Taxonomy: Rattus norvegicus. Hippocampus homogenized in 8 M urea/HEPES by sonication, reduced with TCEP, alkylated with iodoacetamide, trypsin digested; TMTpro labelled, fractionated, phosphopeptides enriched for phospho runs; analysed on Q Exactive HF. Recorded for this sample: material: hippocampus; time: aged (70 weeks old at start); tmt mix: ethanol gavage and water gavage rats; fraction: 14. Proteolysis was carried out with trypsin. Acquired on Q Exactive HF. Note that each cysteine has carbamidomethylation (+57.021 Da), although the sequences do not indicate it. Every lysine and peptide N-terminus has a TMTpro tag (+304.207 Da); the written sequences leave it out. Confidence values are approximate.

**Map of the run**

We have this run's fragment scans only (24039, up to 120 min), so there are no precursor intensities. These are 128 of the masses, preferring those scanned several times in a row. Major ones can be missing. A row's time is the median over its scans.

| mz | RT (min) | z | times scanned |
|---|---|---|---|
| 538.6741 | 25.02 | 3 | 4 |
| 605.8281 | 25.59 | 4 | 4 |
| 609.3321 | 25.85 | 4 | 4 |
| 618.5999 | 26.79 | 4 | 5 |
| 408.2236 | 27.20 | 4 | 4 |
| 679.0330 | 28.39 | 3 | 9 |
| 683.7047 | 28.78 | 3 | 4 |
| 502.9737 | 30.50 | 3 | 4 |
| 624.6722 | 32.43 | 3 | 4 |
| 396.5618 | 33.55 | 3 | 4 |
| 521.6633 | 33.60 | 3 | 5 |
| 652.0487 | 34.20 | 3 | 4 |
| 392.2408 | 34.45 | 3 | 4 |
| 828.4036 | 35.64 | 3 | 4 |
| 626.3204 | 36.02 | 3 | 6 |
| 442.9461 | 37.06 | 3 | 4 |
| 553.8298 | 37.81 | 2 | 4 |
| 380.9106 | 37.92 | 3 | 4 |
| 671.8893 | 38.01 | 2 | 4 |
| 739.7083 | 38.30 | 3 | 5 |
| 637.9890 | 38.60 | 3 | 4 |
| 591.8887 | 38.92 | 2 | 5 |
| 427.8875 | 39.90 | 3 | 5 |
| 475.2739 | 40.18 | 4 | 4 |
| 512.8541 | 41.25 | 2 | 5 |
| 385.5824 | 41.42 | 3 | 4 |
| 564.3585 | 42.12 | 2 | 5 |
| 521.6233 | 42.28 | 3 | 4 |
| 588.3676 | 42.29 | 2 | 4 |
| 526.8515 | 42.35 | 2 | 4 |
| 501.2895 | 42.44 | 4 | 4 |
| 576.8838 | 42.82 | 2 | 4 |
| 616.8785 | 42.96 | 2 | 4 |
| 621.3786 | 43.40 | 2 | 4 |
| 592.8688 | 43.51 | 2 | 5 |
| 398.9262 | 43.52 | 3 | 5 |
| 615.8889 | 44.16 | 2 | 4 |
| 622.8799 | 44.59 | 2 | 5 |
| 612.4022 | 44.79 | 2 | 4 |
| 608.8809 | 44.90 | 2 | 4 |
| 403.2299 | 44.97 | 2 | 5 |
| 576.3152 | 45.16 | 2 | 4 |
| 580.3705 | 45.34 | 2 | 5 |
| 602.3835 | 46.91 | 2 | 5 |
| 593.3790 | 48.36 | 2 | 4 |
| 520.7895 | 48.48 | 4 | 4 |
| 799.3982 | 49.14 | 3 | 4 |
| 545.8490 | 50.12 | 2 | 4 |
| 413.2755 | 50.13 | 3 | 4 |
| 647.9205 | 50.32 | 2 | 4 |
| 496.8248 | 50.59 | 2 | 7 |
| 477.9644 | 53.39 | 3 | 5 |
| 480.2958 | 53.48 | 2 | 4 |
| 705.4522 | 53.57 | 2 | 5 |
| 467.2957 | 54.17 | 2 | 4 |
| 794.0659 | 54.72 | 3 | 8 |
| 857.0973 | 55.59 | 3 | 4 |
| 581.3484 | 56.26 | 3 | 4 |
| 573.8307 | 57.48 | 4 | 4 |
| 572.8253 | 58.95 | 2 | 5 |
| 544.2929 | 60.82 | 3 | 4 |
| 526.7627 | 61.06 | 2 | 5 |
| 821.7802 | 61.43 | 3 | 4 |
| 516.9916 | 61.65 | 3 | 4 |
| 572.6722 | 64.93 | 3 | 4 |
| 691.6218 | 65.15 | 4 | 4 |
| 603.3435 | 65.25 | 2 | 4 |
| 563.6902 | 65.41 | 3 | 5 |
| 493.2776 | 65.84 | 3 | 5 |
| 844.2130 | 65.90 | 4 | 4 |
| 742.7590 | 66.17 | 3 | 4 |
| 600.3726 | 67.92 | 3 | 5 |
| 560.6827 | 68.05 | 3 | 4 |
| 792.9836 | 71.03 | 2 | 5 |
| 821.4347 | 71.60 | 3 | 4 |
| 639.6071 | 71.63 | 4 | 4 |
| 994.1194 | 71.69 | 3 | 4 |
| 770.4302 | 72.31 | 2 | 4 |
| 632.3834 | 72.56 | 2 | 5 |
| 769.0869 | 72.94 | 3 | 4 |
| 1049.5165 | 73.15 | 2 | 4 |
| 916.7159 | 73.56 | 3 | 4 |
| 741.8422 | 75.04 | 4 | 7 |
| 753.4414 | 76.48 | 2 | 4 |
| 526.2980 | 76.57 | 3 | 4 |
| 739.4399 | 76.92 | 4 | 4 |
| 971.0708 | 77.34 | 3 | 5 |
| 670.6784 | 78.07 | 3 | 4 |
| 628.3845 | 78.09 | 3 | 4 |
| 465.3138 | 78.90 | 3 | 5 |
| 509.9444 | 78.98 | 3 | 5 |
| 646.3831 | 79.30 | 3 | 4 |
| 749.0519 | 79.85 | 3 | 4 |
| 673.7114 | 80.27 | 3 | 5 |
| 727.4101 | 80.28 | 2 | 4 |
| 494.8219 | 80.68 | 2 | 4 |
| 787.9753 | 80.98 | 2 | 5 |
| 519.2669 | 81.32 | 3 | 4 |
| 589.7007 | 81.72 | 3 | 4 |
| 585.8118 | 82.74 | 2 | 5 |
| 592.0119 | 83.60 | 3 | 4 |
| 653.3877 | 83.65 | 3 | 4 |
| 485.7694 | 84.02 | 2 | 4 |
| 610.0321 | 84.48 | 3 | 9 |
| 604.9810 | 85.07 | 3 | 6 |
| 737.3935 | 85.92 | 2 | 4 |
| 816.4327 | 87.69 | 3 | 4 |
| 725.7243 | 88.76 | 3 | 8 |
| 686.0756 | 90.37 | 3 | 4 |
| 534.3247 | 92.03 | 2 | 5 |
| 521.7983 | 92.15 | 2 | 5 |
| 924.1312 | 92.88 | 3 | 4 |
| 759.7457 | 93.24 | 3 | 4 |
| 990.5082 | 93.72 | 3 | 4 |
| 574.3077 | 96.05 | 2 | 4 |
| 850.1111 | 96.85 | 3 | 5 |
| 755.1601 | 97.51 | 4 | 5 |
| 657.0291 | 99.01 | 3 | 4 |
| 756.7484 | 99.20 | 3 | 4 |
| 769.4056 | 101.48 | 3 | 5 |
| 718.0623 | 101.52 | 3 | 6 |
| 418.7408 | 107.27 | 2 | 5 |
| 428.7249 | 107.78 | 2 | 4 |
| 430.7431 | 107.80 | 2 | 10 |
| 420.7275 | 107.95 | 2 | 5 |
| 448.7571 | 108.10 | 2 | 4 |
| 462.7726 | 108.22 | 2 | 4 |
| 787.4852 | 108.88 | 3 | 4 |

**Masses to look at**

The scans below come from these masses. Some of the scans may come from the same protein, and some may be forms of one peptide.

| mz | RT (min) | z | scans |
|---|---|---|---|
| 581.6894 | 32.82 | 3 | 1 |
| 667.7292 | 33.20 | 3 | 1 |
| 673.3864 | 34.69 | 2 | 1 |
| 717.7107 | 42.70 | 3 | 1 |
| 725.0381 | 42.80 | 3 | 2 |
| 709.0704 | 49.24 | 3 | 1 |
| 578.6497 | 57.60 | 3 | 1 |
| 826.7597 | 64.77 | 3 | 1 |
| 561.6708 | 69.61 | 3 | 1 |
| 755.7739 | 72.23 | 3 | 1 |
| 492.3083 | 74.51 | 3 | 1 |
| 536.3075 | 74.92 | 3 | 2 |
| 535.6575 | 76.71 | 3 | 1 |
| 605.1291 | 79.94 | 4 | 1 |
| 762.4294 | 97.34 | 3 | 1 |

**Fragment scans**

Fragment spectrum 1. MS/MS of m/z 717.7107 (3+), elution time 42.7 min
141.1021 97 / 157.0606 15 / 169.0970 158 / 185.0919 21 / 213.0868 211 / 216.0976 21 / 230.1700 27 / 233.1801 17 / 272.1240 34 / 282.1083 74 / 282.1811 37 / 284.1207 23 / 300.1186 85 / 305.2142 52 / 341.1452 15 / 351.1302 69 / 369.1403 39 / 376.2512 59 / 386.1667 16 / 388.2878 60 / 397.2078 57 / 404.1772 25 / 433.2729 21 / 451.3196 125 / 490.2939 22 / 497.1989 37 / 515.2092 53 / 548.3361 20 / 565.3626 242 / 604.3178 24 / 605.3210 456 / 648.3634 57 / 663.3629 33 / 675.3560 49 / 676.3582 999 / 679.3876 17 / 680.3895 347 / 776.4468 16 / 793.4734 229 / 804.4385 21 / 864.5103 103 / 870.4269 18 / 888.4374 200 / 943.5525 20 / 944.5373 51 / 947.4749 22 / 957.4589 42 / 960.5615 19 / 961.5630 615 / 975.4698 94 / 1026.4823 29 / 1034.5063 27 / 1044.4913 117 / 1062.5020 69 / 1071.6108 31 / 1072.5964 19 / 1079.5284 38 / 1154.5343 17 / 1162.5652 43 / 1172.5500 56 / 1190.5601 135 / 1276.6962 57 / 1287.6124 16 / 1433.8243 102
Candidates, best first:
* AGGDAPDSSQPALDNK 0.99
Protein: CLIP-associating protein 2 (Clasp2, Q99JD4)
Peak assignments:
451.3196  y1+
565.3626  y2+
680.3895  y3+
793.4734  y4+
864.5103  y5+
961.5630  y6+
376.2512  b1+
433.2729  b2+
490.2939  b3+
605.3210  b4+
676.3582  b5+
888.4374  b7+
975.4698  b8+
1062.5020  b9+
1190.5601  b10+
1287.6124  b11+
548.3361  y2-NH3+
663.3629  y3-NH3+
776.4468  y4-NH3+
943.5525  y6-H2O+
944.5373  y6-NH3+
1071.6108  y7-H2O+
1072.5964  y7-NH3+
870.4269  b7-H2O+
957.4589  b8-H2O+
1044.4913  b9-H2O+
1172.5500  b10-H2O+
648.3634  a5+
947.4749  a8+
1034.5063  a9+
1162.5652  a10+
141.1021  internal AP-CO
169.0970  internal AP
185.0919  internal PD-CO
213.0868  internal PD
216.0976  internal SQ
282.1083  internal PDS-H2O
282.1811  internal PAL
300.1186  internal PDS
341.1452  internal GDAP
397.2078  internal PALD
515.2092  internal PDSSQ
305.2142  tag ion

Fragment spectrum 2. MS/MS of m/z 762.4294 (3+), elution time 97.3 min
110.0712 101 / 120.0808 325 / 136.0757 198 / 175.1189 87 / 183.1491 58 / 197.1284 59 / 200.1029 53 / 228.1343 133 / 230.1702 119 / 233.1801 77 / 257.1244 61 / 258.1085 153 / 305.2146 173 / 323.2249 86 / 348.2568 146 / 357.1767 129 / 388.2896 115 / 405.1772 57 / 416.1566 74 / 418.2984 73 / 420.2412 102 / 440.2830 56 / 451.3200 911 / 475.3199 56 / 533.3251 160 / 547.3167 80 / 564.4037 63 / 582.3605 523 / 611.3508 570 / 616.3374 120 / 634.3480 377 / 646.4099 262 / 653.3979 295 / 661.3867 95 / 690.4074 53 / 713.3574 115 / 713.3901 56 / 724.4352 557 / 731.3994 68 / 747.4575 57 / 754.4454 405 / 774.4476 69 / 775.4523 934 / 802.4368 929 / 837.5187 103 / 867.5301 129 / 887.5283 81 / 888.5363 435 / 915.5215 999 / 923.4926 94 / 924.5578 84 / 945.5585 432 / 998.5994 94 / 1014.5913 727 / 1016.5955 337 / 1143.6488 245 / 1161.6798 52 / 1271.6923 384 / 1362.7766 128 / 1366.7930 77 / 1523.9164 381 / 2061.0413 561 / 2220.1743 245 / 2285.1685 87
Candidates, best first:
* NQSPAIVQEFLTAMK 0.99
Protein: DNA-directed RNA polymerase III subunit RPC9 (Crcp, Q8VHM6)
Peak assignments:
451.3200  y1+
582.3605  y2+
653.3979  y3+
754.4454  y4+
867.5301  y5+
1143.6488  y7+
547.3167  b2+
634.3480  b3+
731.3994  b4+
802.4368  b5+
915.5215  b6+
1014.5913  b7+
1271.6923  b9+
616.3374  b3-H2O+
713.3901  b4-H2O+
774.4476  a5+
887.5283  a6+
228.1343  internal VQ
258.1085  internal QE
357.1767  internal VQE
405.1772  internal QEF
120.0808  F immonium
305.2146  tag ion

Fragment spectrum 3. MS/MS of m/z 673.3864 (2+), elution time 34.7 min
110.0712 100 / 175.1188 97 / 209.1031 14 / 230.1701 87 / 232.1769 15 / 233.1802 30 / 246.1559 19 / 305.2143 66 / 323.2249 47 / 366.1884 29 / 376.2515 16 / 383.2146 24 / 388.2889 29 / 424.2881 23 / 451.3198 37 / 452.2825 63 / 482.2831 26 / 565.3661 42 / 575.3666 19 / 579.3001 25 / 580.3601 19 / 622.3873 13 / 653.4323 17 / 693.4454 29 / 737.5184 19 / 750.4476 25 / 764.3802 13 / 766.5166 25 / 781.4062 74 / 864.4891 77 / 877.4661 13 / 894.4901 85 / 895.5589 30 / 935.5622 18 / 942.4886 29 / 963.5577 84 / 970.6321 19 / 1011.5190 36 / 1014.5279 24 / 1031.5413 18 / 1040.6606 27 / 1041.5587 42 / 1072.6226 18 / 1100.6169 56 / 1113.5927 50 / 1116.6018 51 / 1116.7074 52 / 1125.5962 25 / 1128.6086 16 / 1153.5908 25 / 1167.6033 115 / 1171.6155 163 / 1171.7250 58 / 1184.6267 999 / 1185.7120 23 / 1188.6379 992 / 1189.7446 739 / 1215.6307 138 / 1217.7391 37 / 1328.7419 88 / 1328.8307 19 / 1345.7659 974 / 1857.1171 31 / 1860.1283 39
Candidates, best first:
* FLGQNVHAR 0.90
Protein: Inositol polyphosphate-4-phosphatase type I A (Inpp4a, Q62784)
Peak assignments:
175.1188  y1+
246.1559  y2+
383.2146  y3+
482.2831  y4+
781.4062  y7+
894.4901  y8+
452.2825  b1+
565.3661  b2+
622.3873  b3+
750.4476  b4+
864.4891  b5+
963.5577  b6+
1100.6169  b7+
366.1884  y3-NH3+
579.3001  y5-NH3+
764.3802  y7-NH3+
877.4661  y8-NH3+
424.2881  a1+
935.5622  a6+
1072.6226  a7+
1345.7659  p+
110.0712  H immonium
305.2143  tag ion

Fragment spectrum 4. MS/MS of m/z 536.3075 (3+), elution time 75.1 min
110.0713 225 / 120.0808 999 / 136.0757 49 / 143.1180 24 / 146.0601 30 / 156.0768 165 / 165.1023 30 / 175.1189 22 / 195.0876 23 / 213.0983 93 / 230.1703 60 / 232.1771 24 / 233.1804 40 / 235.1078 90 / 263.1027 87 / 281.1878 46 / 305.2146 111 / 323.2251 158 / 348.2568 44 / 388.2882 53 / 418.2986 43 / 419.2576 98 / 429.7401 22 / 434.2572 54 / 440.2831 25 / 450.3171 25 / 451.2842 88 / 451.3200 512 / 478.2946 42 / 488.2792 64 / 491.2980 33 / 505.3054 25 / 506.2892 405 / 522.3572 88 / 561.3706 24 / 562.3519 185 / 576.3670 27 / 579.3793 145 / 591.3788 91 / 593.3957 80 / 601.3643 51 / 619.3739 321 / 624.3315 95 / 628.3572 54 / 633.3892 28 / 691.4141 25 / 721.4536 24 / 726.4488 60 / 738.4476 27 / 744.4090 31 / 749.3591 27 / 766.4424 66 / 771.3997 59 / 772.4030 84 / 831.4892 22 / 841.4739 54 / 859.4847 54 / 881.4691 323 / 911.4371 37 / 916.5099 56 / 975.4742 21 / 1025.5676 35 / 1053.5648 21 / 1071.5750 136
Candidates, best first:
* NSLFDFQK 0.99
Protein: Fibrinogen alpha chain (Fga, P06399)
Peak assignments:
451.3200  y1+
579.3793  y2+
726.4488  y3+
841.4739  y4+
419.2576  b1+
506.2892  b2+
619.3739  b3+
766.4424  b4+
881.4691  b5+
561.3706  y2-H2O+
562.3519  y2-NH3+
488.2792  b2-H2O+
601.3643  b3-H2O+
478.2946  a2+
591.3788  a3+
738.4476  a4+
235.1078  internal FD-CO
263.1027  internal FD
120.0808  F immonium
305.2146  tag ion

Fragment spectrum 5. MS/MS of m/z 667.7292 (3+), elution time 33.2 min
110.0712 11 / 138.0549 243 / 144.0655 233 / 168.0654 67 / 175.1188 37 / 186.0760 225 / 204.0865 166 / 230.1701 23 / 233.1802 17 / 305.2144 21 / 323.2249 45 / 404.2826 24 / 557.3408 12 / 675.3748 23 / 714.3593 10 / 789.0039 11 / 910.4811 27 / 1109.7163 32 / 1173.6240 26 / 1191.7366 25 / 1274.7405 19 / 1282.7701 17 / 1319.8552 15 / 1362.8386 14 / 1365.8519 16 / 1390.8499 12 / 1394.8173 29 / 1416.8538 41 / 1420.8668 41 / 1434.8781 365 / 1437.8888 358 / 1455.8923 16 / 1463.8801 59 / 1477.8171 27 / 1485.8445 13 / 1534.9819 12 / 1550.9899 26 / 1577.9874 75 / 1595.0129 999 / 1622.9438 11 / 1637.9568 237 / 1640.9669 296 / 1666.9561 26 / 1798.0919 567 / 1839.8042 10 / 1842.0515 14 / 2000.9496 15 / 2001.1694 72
Candidates, best first:
* VTTKAPITR plus O-linked sugar of composition HexNAc2 (+406.159 Da), site not determined 0.90
Protein: Dystroglycan 1 (Dag1, F1M8K0)
Peak assignments:
175.1188  y1+
557.3408  y5+
1191.7366  y8+
404.2826  b1+
1109.7163  b5+
1319.8552  b7+
138.0549  HexNAc fragment oxonium
144.0655  HexNAc fragment oxonium
168.0654  HexNAc-2H2O oxonium
186.0760  HexNAc-H2O oxonium
204.0865  HexNAc oxonium
1595.0129  Y0+
1798.0919  Y1+
2001.1694  p+
305.2144  tag ion

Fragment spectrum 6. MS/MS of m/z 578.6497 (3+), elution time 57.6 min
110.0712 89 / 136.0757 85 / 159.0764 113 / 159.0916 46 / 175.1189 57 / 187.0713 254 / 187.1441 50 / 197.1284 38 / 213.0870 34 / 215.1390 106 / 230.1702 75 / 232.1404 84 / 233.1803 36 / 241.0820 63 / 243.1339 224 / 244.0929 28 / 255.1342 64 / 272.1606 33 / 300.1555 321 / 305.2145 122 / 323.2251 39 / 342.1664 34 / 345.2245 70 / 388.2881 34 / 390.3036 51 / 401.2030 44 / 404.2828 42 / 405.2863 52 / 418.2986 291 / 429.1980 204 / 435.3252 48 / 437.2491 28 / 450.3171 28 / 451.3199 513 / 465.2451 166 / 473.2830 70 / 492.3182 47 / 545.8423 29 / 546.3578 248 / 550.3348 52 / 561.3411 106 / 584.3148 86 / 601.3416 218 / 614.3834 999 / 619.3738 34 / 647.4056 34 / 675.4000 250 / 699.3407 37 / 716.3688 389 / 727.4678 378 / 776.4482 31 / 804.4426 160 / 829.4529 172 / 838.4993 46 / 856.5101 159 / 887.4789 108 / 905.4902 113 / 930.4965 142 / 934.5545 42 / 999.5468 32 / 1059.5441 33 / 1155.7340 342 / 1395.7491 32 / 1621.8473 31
Candidates, best first:
* LQEETLDQQLGR 0.99
Protein: NPC intracellular cholesterol transporter 1 (Npc1, G3V7K5)
Peak assignments:
175.1189  y1+
232.1404  y2+
345.2245  y3+
473.2830  y4+
601.3416  y5+
716.3688  y6+
829.4529  y7+
930.4965  y8+
1059.5441  y9+
418.2986  b1+
546.3578  b2+
675.4000  b3+
804.4426  b4+
905.4902  b5+
584.3148  y5-NH3+
699.3407  y6-NH3+
887.4789  b5-H2O+
390.3036  a1+
647.4056  a3+
776.4482  a4+
305.2145  tag ion

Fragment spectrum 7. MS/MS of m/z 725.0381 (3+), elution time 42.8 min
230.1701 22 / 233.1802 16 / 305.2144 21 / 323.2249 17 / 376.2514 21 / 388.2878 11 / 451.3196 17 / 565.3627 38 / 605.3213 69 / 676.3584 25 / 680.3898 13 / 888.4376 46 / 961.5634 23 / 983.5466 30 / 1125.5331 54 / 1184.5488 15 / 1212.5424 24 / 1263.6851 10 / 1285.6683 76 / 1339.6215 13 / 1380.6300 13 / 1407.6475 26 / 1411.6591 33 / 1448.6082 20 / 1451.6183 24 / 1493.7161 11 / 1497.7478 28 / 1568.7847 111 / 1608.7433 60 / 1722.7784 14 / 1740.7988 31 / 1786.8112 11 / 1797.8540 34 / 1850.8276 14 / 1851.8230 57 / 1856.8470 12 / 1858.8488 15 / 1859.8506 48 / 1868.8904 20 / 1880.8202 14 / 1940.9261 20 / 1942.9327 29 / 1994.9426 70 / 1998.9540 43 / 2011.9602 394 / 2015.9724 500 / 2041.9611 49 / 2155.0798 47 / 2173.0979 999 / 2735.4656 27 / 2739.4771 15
Relative to scan 1, the neutral mass is about 21.98 Da heavier. Shared peaks include that scan's b1+, b4+, b5+, y1+, y2+, y3+ and y6+. Shifted by that mass: that scan's b10+ to 1212.5424.
Candidates, best first:
* AGGDAPDSSQPALDNK with a sodium ion in place of a proton (+21.982 Da); the site is not settled 0.90
Protein: CLIP-associating protein 2 (Clasp2, Q99JD4)
Peak assignments:
451.3196  y1+
565.3627  y2+
680.3898  y3+
961.5634  y6+
1263.6851  y9+
1497.7478  y11+
1568.7847  y12+
1797.8540  y15+
376.2514  b1+
605.3213  b4+
676.3584  b5+
1212.5424  b10+
1380.6300  b12+
1493.7161  b13+
1608.7433  b14+
1722.7784  b15+
1184.5488  a10+
2173.0979  p+
305.2144  tag ion

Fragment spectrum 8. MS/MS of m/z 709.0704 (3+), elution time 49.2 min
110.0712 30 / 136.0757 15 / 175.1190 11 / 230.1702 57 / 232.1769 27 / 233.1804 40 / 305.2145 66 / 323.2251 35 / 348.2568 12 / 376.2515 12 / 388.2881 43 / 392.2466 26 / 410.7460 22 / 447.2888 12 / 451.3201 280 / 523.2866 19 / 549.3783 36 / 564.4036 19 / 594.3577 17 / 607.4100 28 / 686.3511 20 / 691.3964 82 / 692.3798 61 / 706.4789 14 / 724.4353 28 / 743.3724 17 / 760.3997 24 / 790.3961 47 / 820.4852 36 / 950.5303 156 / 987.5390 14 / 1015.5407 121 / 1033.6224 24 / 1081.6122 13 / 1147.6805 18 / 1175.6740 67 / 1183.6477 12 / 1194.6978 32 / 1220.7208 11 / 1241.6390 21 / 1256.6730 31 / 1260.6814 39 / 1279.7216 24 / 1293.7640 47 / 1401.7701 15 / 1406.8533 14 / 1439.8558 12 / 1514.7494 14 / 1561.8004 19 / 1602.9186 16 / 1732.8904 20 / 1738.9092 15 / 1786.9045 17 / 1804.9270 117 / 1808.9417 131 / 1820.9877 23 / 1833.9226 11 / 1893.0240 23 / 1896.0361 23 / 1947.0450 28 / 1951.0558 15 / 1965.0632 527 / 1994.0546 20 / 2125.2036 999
Candidates, best first:
* SMYGKPECLK 0.99
Protein: Arf-GAP with SH3 domain, ANK repeat and PH domain-containing protein 1 (Asap1, Q1AAU6)
Peak assignments:
451.3201  y1+
564.4036  y2+
724.4353  y3+
950.5303  y5+
1439.8558  y7+
1602.9186  y8+
392.2466  b1+
523.2866  b2+
686.3511  b3+
743.3724  b4+
1175.6740  b5+
1401.7701  b7+
1561.8004  b8+
692.3798  b7-H2O++
1147.6805  a5+
2125.2036  p+
136.0757  Y immonium
305.2145  tag ion

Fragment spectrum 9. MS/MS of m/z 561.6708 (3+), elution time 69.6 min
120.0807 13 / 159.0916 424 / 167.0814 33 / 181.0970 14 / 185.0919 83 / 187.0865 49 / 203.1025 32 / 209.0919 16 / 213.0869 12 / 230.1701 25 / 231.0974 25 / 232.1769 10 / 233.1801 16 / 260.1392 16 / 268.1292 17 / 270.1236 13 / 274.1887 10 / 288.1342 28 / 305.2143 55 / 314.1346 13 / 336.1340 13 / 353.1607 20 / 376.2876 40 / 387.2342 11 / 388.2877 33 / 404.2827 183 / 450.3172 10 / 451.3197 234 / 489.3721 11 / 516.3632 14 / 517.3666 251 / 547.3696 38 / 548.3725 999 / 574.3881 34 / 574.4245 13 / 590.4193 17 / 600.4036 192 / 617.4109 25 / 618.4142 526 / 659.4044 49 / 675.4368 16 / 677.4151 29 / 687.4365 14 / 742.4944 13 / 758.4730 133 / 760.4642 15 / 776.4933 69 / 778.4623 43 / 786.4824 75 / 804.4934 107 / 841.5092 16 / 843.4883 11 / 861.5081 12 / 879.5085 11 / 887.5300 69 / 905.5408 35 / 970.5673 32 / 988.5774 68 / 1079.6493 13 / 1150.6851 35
Candidates, best first:
* VITWTTEPK 0.99
Protein: CLIP-associating protein 2 (Clasp2, Q99JD4)
Peak assignments:
451.3197  y1+
548.3725  y2+
677.4151  y3+
778.4623  y4+
879.5085  y5+
404.2827  b1+
517.3666  b2+
618.4142  b3+
804.4934  b4+
905.5408  b5+
659.4044  y3-H2O+
600.4036  b3-H2O+
786.4824  b4-H2O+
887.5300  b5-H2O+
988.5774  b6-H2O+
376.2876  a1+
489.3721  a2+
590.4193  a3+
776.4933  a4+
185.0919  internal TT-H2O
203.1025  internal TT
213.0869  internal TE-H2O
231.0974  internal TE
260.1392  internal TW-CO
270.1236  internal TW-H2O
288.1342  internal TW
159.0916  W immonium
305.2143  tag ion

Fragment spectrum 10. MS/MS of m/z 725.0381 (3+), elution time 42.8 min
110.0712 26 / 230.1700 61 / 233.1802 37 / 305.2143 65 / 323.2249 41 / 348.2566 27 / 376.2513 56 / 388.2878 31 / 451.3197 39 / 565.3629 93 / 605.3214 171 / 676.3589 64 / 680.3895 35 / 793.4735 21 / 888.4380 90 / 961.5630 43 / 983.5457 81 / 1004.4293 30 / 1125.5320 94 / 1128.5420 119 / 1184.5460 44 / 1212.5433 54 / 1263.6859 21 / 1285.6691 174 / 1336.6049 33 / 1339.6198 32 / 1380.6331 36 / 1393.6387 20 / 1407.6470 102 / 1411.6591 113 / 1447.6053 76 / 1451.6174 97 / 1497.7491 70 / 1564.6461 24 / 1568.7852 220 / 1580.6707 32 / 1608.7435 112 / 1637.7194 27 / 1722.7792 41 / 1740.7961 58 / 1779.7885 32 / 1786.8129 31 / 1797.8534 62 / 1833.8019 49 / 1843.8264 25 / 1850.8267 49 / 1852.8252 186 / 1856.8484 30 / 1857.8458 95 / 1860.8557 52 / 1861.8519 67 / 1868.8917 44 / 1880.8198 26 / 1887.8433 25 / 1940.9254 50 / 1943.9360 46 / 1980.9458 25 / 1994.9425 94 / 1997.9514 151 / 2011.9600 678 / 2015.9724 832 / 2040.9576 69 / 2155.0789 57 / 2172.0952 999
Same precursor as scan 7 and at about the same time. Shared peaks include scan 7's y1+, y2+, y3+, y6+, y9+, y11+, y12+ and y15+.
Candidates, best first:
* AGGDAPDSSQPALDNK with a sodium ion in place of a proton (+21.982 Da) (unlocalised) 0.90
Protein: CLIP-associating protein 2 (Clasp2, Q99JD4)
Peak assignments:
451.3197  y1+
565.3629  y2+
680.3895  y3+
793.4735  y4+
961.5630  y6+
1263.6859  y9+
1497.7491  y11+
1568.7852  y12+
1797.8534  y15+
376.2513  b1+
605.3214  b4+
676.3589  b5+
1212.5433  b10+
1380.6331  b12+
1608.7435  b14+
1722.7792  b15+
348.2566  a1+
1184.5460  a10+
305.2143  tag ion

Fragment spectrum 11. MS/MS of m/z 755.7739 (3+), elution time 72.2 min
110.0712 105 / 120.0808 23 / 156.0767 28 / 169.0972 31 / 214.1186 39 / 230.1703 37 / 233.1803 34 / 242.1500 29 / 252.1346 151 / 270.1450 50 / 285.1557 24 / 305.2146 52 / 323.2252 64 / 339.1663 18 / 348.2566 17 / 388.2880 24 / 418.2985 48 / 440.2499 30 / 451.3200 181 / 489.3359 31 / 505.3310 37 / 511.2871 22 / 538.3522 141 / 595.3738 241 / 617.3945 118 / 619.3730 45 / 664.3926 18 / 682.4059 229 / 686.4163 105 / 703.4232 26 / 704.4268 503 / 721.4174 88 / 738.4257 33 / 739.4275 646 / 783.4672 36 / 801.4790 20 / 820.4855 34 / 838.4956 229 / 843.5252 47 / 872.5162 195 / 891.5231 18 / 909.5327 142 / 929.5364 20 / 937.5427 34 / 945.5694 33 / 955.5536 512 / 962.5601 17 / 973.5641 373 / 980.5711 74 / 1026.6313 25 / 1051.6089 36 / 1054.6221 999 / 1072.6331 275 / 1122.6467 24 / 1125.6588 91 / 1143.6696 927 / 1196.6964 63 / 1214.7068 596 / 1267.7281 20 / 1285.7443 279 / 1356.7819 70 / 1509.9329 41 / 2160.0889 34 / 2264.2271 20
Candidates, best first:
* LAGASPATVAAAAAVGSGSK 0.99
Protein: Protein flightless-1 homolog (Flii, Q5RKI5)
Peak assignments:
451.3200  y1+
538.3522  y2+
595.3738  y3+
682.4059  y4+
739.4275  y5+
838.4956  y6+
909.5327  y7+
980.5711  y8+
1051.6089  y9+
1122.6467  y10+
418.2985  b1+
489.3359  b2+
617.3945  b4+
704.4268  b5+
801.4790  b6+
872.5162  b7+
973.5641  b8+
1072.6331  b9+
1143.6696  b10+
1214.7068  b11+
1285.7443  b12+
1356.7819  b13+
664.3926  y4-H2O+
721.4174  y5-H2O+
820.4855  y6-H2O+
891.5231  y7-H2O+
962.5601  y8-H2O+
686.4163  b5-H2O+
783.4672  b6-H2O+
955.5536  b8-H2O+
1054.6221  b9-H2O+
1125.6588  b10-H2O+
1196.6964  b11-H2O+
1267.7281  b12-H2O+
945.5694  a8+
169.0972  internal PA
214.1186  internal AAA
242.1500  internal VAA
252.1346  internal PAT-H2O
270.1450  internal PAT
285.1557  internal AAAA
440.2499  internal PATVA
511.2871  internal PATVAA
305.2146  tag ion

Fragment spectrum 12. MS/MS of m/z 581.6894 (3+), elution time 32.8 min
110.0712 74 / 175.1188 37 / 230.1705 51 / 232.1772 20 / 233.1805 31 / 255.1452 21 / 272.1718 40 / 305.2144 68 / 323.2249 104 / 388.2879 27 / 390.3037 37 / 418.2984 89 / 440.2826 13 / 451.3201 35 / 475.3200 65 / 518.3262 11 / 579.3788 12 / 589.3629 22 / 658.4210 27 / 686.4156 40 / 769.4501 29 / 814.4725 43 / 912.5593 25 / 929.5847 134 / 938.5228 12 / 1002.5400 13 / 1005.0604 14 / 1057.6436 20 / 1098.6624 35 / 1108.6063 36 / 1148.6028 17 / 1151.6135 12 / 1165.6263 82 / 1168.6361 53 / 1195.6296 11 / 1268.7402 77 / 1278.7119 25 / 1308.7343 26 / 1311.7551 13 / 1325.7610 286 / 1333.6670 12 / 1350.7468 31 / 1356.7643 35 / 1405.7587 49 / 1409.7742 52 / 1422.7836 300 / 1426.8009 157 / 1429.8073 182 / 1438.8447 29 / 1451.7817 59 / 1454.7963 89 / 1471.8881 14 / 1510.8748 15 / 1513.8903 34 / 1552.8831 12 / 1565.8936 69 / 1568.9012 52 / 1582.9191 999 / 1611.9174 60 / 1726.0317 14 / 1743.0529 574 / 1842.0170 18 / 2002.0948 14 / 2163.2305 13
Candidates, best first:
* IGPNQPQKPR 0.99
Protein: Serine--tRNA ligase, mitochondrial (Sars2, D3ZM09)
Peak assignments:
175.1188  y1+
272.1718  y2+
929.5847  y5+
1057.6436  y6+
1268.7402  y8+
1325.7610  y9+
418.2984  b1+
475.3200  b2+
686.4156  b4+
814.4725  b5+
1471.8881  b8+
255.1452  y2-NH3+
912.5593  y5-NH3+
1308.7343  y9-NH3+
390.3037  a1+
658.4210  a4+
1743.0529  p+
305.2144  tag ion

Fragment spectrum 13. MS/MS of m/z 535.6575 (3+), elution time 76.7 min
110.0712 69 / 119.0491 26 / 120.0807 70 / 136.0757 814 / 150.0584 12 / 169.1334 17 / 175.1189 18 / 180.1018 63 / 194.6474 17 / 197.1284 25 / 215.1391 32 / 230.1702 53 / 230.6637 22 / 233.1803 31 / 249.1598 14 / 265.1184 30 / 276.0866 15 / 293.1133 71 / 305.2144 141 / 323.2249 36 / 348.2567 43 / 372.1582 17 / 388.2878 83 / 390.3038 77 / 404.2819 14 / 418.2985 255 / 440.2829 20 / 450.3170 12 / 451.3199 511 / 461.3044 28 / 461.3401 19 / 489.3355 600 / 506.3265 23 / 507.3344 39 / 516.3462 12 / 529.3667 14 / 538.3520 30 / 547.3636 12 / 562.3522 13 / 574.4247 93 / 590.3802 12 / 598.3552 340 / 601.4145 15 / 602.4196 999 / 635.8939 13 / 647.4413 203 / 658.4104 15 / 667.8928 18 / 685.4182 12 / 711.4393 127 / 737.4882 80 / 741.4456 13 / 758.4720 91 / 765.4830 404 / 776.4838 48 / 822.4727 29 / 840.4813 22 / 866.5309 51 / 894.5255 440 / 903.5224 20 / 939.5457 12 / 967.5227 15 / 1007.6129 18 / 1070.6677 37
Candidates, best first:
* IALYELM[+15.9949]K 0.99
Protein: CLIP-associating protein 2 (Clasp2, Q99JD4)
Peak assignments:
451.3199  y1+
598.3552  y2+
711.4393  y3+
840.4813  y4+
418.2985  b1+
489.3355  b2+
602.4196  b3+
765.4830  b4+
894.5255  b5+
1007.6129  b6+
647.4413  y3-CH4SO+
776.4838  y4-CH4SO+
822.4727  y4-H2O+
939.5457  y5-CH4SO+
390.3038  a1+
461.3401  a2+
574.4247  a3+
737.4882  a4+
866.5309  a5+
265.1184  internal YE-CO
293.1133  internal YE
136.0757  Y immonium
305.2144  tag ion

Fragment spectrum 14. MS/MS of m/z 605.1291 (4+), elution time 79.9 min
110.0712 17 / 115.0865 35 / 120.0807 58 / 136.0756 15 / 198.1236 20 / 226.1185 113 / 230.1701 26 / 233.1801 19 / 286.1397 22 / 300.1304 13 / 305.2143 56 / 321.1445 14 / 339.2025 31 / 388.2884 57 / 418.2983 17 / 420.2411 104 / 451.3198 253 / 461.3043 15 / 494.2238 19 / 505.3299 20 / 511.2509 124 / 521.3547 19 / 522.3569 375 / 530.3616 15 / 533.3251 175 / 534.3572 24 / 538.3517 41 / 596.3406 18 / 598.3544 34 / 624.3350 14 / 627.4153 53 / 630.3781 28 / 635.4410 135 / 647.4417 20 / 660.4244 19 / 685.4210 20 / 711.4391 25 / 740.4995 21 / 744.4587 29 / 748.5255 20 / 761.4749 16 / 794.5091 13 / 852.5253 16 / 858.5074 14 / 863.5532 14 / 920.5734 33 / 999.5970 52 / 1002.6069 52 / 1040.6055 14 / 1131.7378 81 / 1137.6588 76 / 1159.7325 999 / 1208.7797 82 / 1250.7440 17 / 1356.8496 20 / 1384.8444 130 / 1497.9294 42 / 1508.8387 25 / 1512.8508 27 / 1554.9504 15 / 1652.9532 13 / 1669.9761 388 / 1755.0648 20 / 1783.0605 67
Candidates, best first:
* DLPPKPQLGDLLAK 0.99
Protein: Arf-GAP with SH3 domain, ANK repeat and PH domain-containing protein 1 (Asap1, Q1AAU6)
Peak assignments:
451.3198  y1+
522.3569  y2+
635.4410  y3+
748.5255  y4+
863.5532  y5+
920.5734  y6+
420.2411  b1+
533.3251  b2+
630.3781  b3+
1159.7325  b5+
1384.8444  b7+
1497.9294  b8+
1554.9504  b9+
1669.9761  b10+
1783.0605  b11+
1652.9532  b10-NH3+
505.3299  a2+
1131.7378  a5+
1356.8496  a7+
1755.0648  a11+
198.1236  internal PQ-CO
226.1185  internal PQ
286.1397  internal LGD
339.2025  internal PQL
511.2509  internal PQLGD
530.3616  internal PK
624.3350  internal PQLGDL
627.4153  internal PPK
740.4995  internal LPPK
852.5253  internal PPKPQ
305.2143  tag ion

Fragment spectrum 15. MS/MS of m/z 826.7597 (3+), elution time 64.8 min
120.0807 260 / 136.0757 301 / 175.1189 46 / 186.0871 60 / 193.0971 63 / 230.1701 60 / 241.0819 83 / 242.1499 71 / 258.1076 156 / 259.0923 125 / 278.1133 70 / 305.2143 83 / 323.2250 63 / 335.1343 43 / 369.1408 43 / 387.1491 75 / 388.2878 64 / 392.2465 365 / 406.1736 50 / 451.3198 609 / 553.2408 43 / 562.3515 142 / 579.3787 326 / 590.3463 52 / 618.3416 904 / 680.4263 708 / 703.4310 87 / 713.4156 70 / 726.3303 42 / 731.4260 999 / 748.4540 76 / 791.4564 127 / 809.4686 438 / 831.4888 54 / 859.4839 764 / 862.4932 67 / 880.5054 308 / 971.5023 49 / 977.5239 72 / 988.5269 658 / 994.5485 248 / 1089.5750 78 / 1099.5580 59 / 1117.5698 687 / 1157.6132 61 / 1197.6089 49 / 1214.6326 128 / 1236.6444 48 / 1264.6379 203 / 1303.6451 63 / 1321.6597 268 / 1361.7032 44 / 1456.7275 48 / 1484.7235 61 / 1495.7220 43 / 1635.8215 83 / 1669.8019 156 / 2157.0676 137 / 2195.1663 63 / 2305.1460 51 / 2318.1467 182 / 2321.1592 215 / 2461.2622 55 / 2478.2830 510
Candidates, best first:
* SPELQEEFGYNAETQK 0.99
Protein: Arfaptin-2 (Arfip2, Q6AY65)
Peak assignments:
451.3198  y1+
579.3787  y2+
680.4263  y3+
809.4686  y4+
880.5054  y5+
994.5485  y6+
1157.6132  y7+
1214.6326  y8+
1361.7032  y9+
392.2465  b1+
618.3416  b3+
731.4260  b4+
859.4839  b5+
988.5269  b6+
1117.5698  b7+
1264.6379  b8+
1321.6597  b9+
1484.7235  b10+
1669.8019  b12+
562.3515  y2-NH3+
791.4564  y4-H2O+
862.4932  y5-H2O+
977.5239  y6-NH3+
1197.6089  y8-NH3+
713.4156  b4-H2O+
971.5023  b6-NH3+
1099.5580  b7-H2O+
1303.6451  b9-H2O+
590.3463  a3+
703.4310  a4+
831.4888  a5+
1089.5750  a7+
1236.6444  a8+
1456.7275  a10+
186.0871  internal NA
241.0819  internal EE-H2O
242.1499  internal LQ
258.1076  internal QE
259.0923  internal EE
278.1133  internal YN
335.1343  internal GYN
369.1408  internal QEE-H2O
387.1491  internal QEE
406.1736  internal GYNA
726.3303  internal PELQEE
120.0807  F immonium
136.0757  Y immonium
305.2143  tag ion

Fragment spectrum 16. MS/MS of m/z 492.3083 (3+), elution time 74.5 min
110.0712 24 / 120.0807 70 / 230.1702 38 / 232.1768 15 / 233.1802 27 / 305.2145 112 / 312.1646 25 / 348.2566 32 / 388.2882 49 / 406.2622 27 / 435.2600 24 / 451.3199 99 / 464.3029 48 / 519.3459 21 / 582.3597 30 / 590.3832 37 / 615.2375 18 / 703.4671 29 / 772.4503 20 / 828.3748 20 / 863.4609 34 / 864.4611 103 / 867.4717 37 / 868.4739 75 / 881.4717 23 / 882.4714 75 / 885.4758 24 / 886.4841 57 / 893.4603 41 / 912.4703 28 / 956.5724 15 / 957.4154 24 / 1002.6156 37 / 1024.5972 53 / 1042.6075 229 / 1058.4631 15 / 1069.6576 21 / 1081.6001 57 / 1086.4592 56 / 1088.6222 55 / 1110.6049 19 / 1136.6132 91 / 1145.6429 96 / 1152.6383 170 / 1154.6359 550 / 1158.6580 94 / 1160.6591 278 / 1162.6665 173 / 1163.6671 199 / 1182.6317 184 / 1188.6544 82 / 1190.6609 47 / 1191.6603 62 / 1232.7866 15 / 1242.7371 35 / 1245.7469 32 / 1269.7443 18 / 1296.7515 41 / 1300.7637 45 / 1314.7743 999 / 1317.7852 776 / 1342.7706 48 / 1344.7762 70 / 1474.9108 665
Candidates, best first:
* TLAILADK + a sodium ion in place of a proton (+21.982 Da) (site open) 0.40
Protein: Inositol polyphosphate-4-phosphatase type I A (Inpp4a, Q62784), if the peptide is right
Peak assignments:
451.3199  y1+
772.4503  y4+
956.5724  y6+
1069.6576  y7+
406.2622  b1+
519.3459  b2+
590.3832  b3+
703.4671  b4+
1024.5972  b7+
1474.9108  p+
305.2145  tag ion

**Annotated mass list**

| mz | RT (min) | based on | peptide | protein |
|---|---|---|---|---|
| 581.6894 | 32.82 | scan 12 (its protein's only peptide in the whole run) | IGPNQPQKPR | Sars2 (rests on one peptide) |
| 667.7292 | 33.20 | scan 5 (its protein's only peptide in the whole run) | VTTKAPITR and O-linked sugar of composition HexNAc2 (+406.159 Da), position not fixed by the fragments | Dag1 (rests on one peptide) |
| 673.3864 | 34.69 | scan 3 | FLGQNVHAR | Inpp4a |
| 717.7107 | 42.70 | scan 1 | AGGDAPDSSQPALDNK | Clasp2 |
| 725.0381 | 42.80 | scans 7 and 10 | AGGDAPDSSQPALDNK with a sodium ion in place of a proton (+21.982 Da); the site is not settled | Clasp2 |
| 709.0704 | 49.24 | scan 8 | SMYGKPECLK | Asap1 |
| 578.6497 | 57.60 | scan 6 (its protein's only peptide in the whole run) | LQEETLDQQLGR | Npc1 (rests on one peptide) |
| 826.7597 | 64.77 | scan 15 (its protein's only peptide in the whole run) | SPELQEEFGYNAETQK | Arfip2 (rests on one peptide) |
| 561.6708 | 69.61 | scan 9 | VITWTTEPK | Clasp2 |
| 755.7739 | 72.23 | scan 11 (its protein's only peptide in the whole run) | LAGASPATVAAAAAVGSGSK | Flii (rests on one peptide) |
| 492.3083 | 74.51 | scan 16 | TLAILADK, carrying a sodium ion in place of a proton (+21.982 Da) at an undetermined site (only a guess) | Inpp4a, if the peptide is right |
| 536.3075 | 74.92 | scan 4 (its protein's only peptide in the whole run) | NSLFDFQK | Fga (rests on one peptide) |
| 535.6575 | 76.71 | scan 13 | IALYELM[+15.9949]K | Clasp2 |
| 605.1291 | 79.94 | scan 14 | DLPPKPQLGDLLAK | Asap1 |
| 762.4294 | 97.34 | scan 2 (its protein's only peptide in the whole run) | NQSPAIVQEFLTAMK | Crcp (rests on one peptide) |

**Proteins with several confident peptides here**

- Scans 1, 7, 9, 10 and 13: 3 peptides of CLIP-associating protein 2 (Clasp2, Q99JD4). These scans cover residues 817-825, 978-993 and 1071-1078 of its 1286 residues.
- Scans 8 and 14: 2 peptides of Arf-GAP with SH3 domain, ANK repeat and PH domain-containing protein 1 (Asap1, Q1AAU6). These scans cover residues 657-666 and 1003-1016 of its 1144 residues.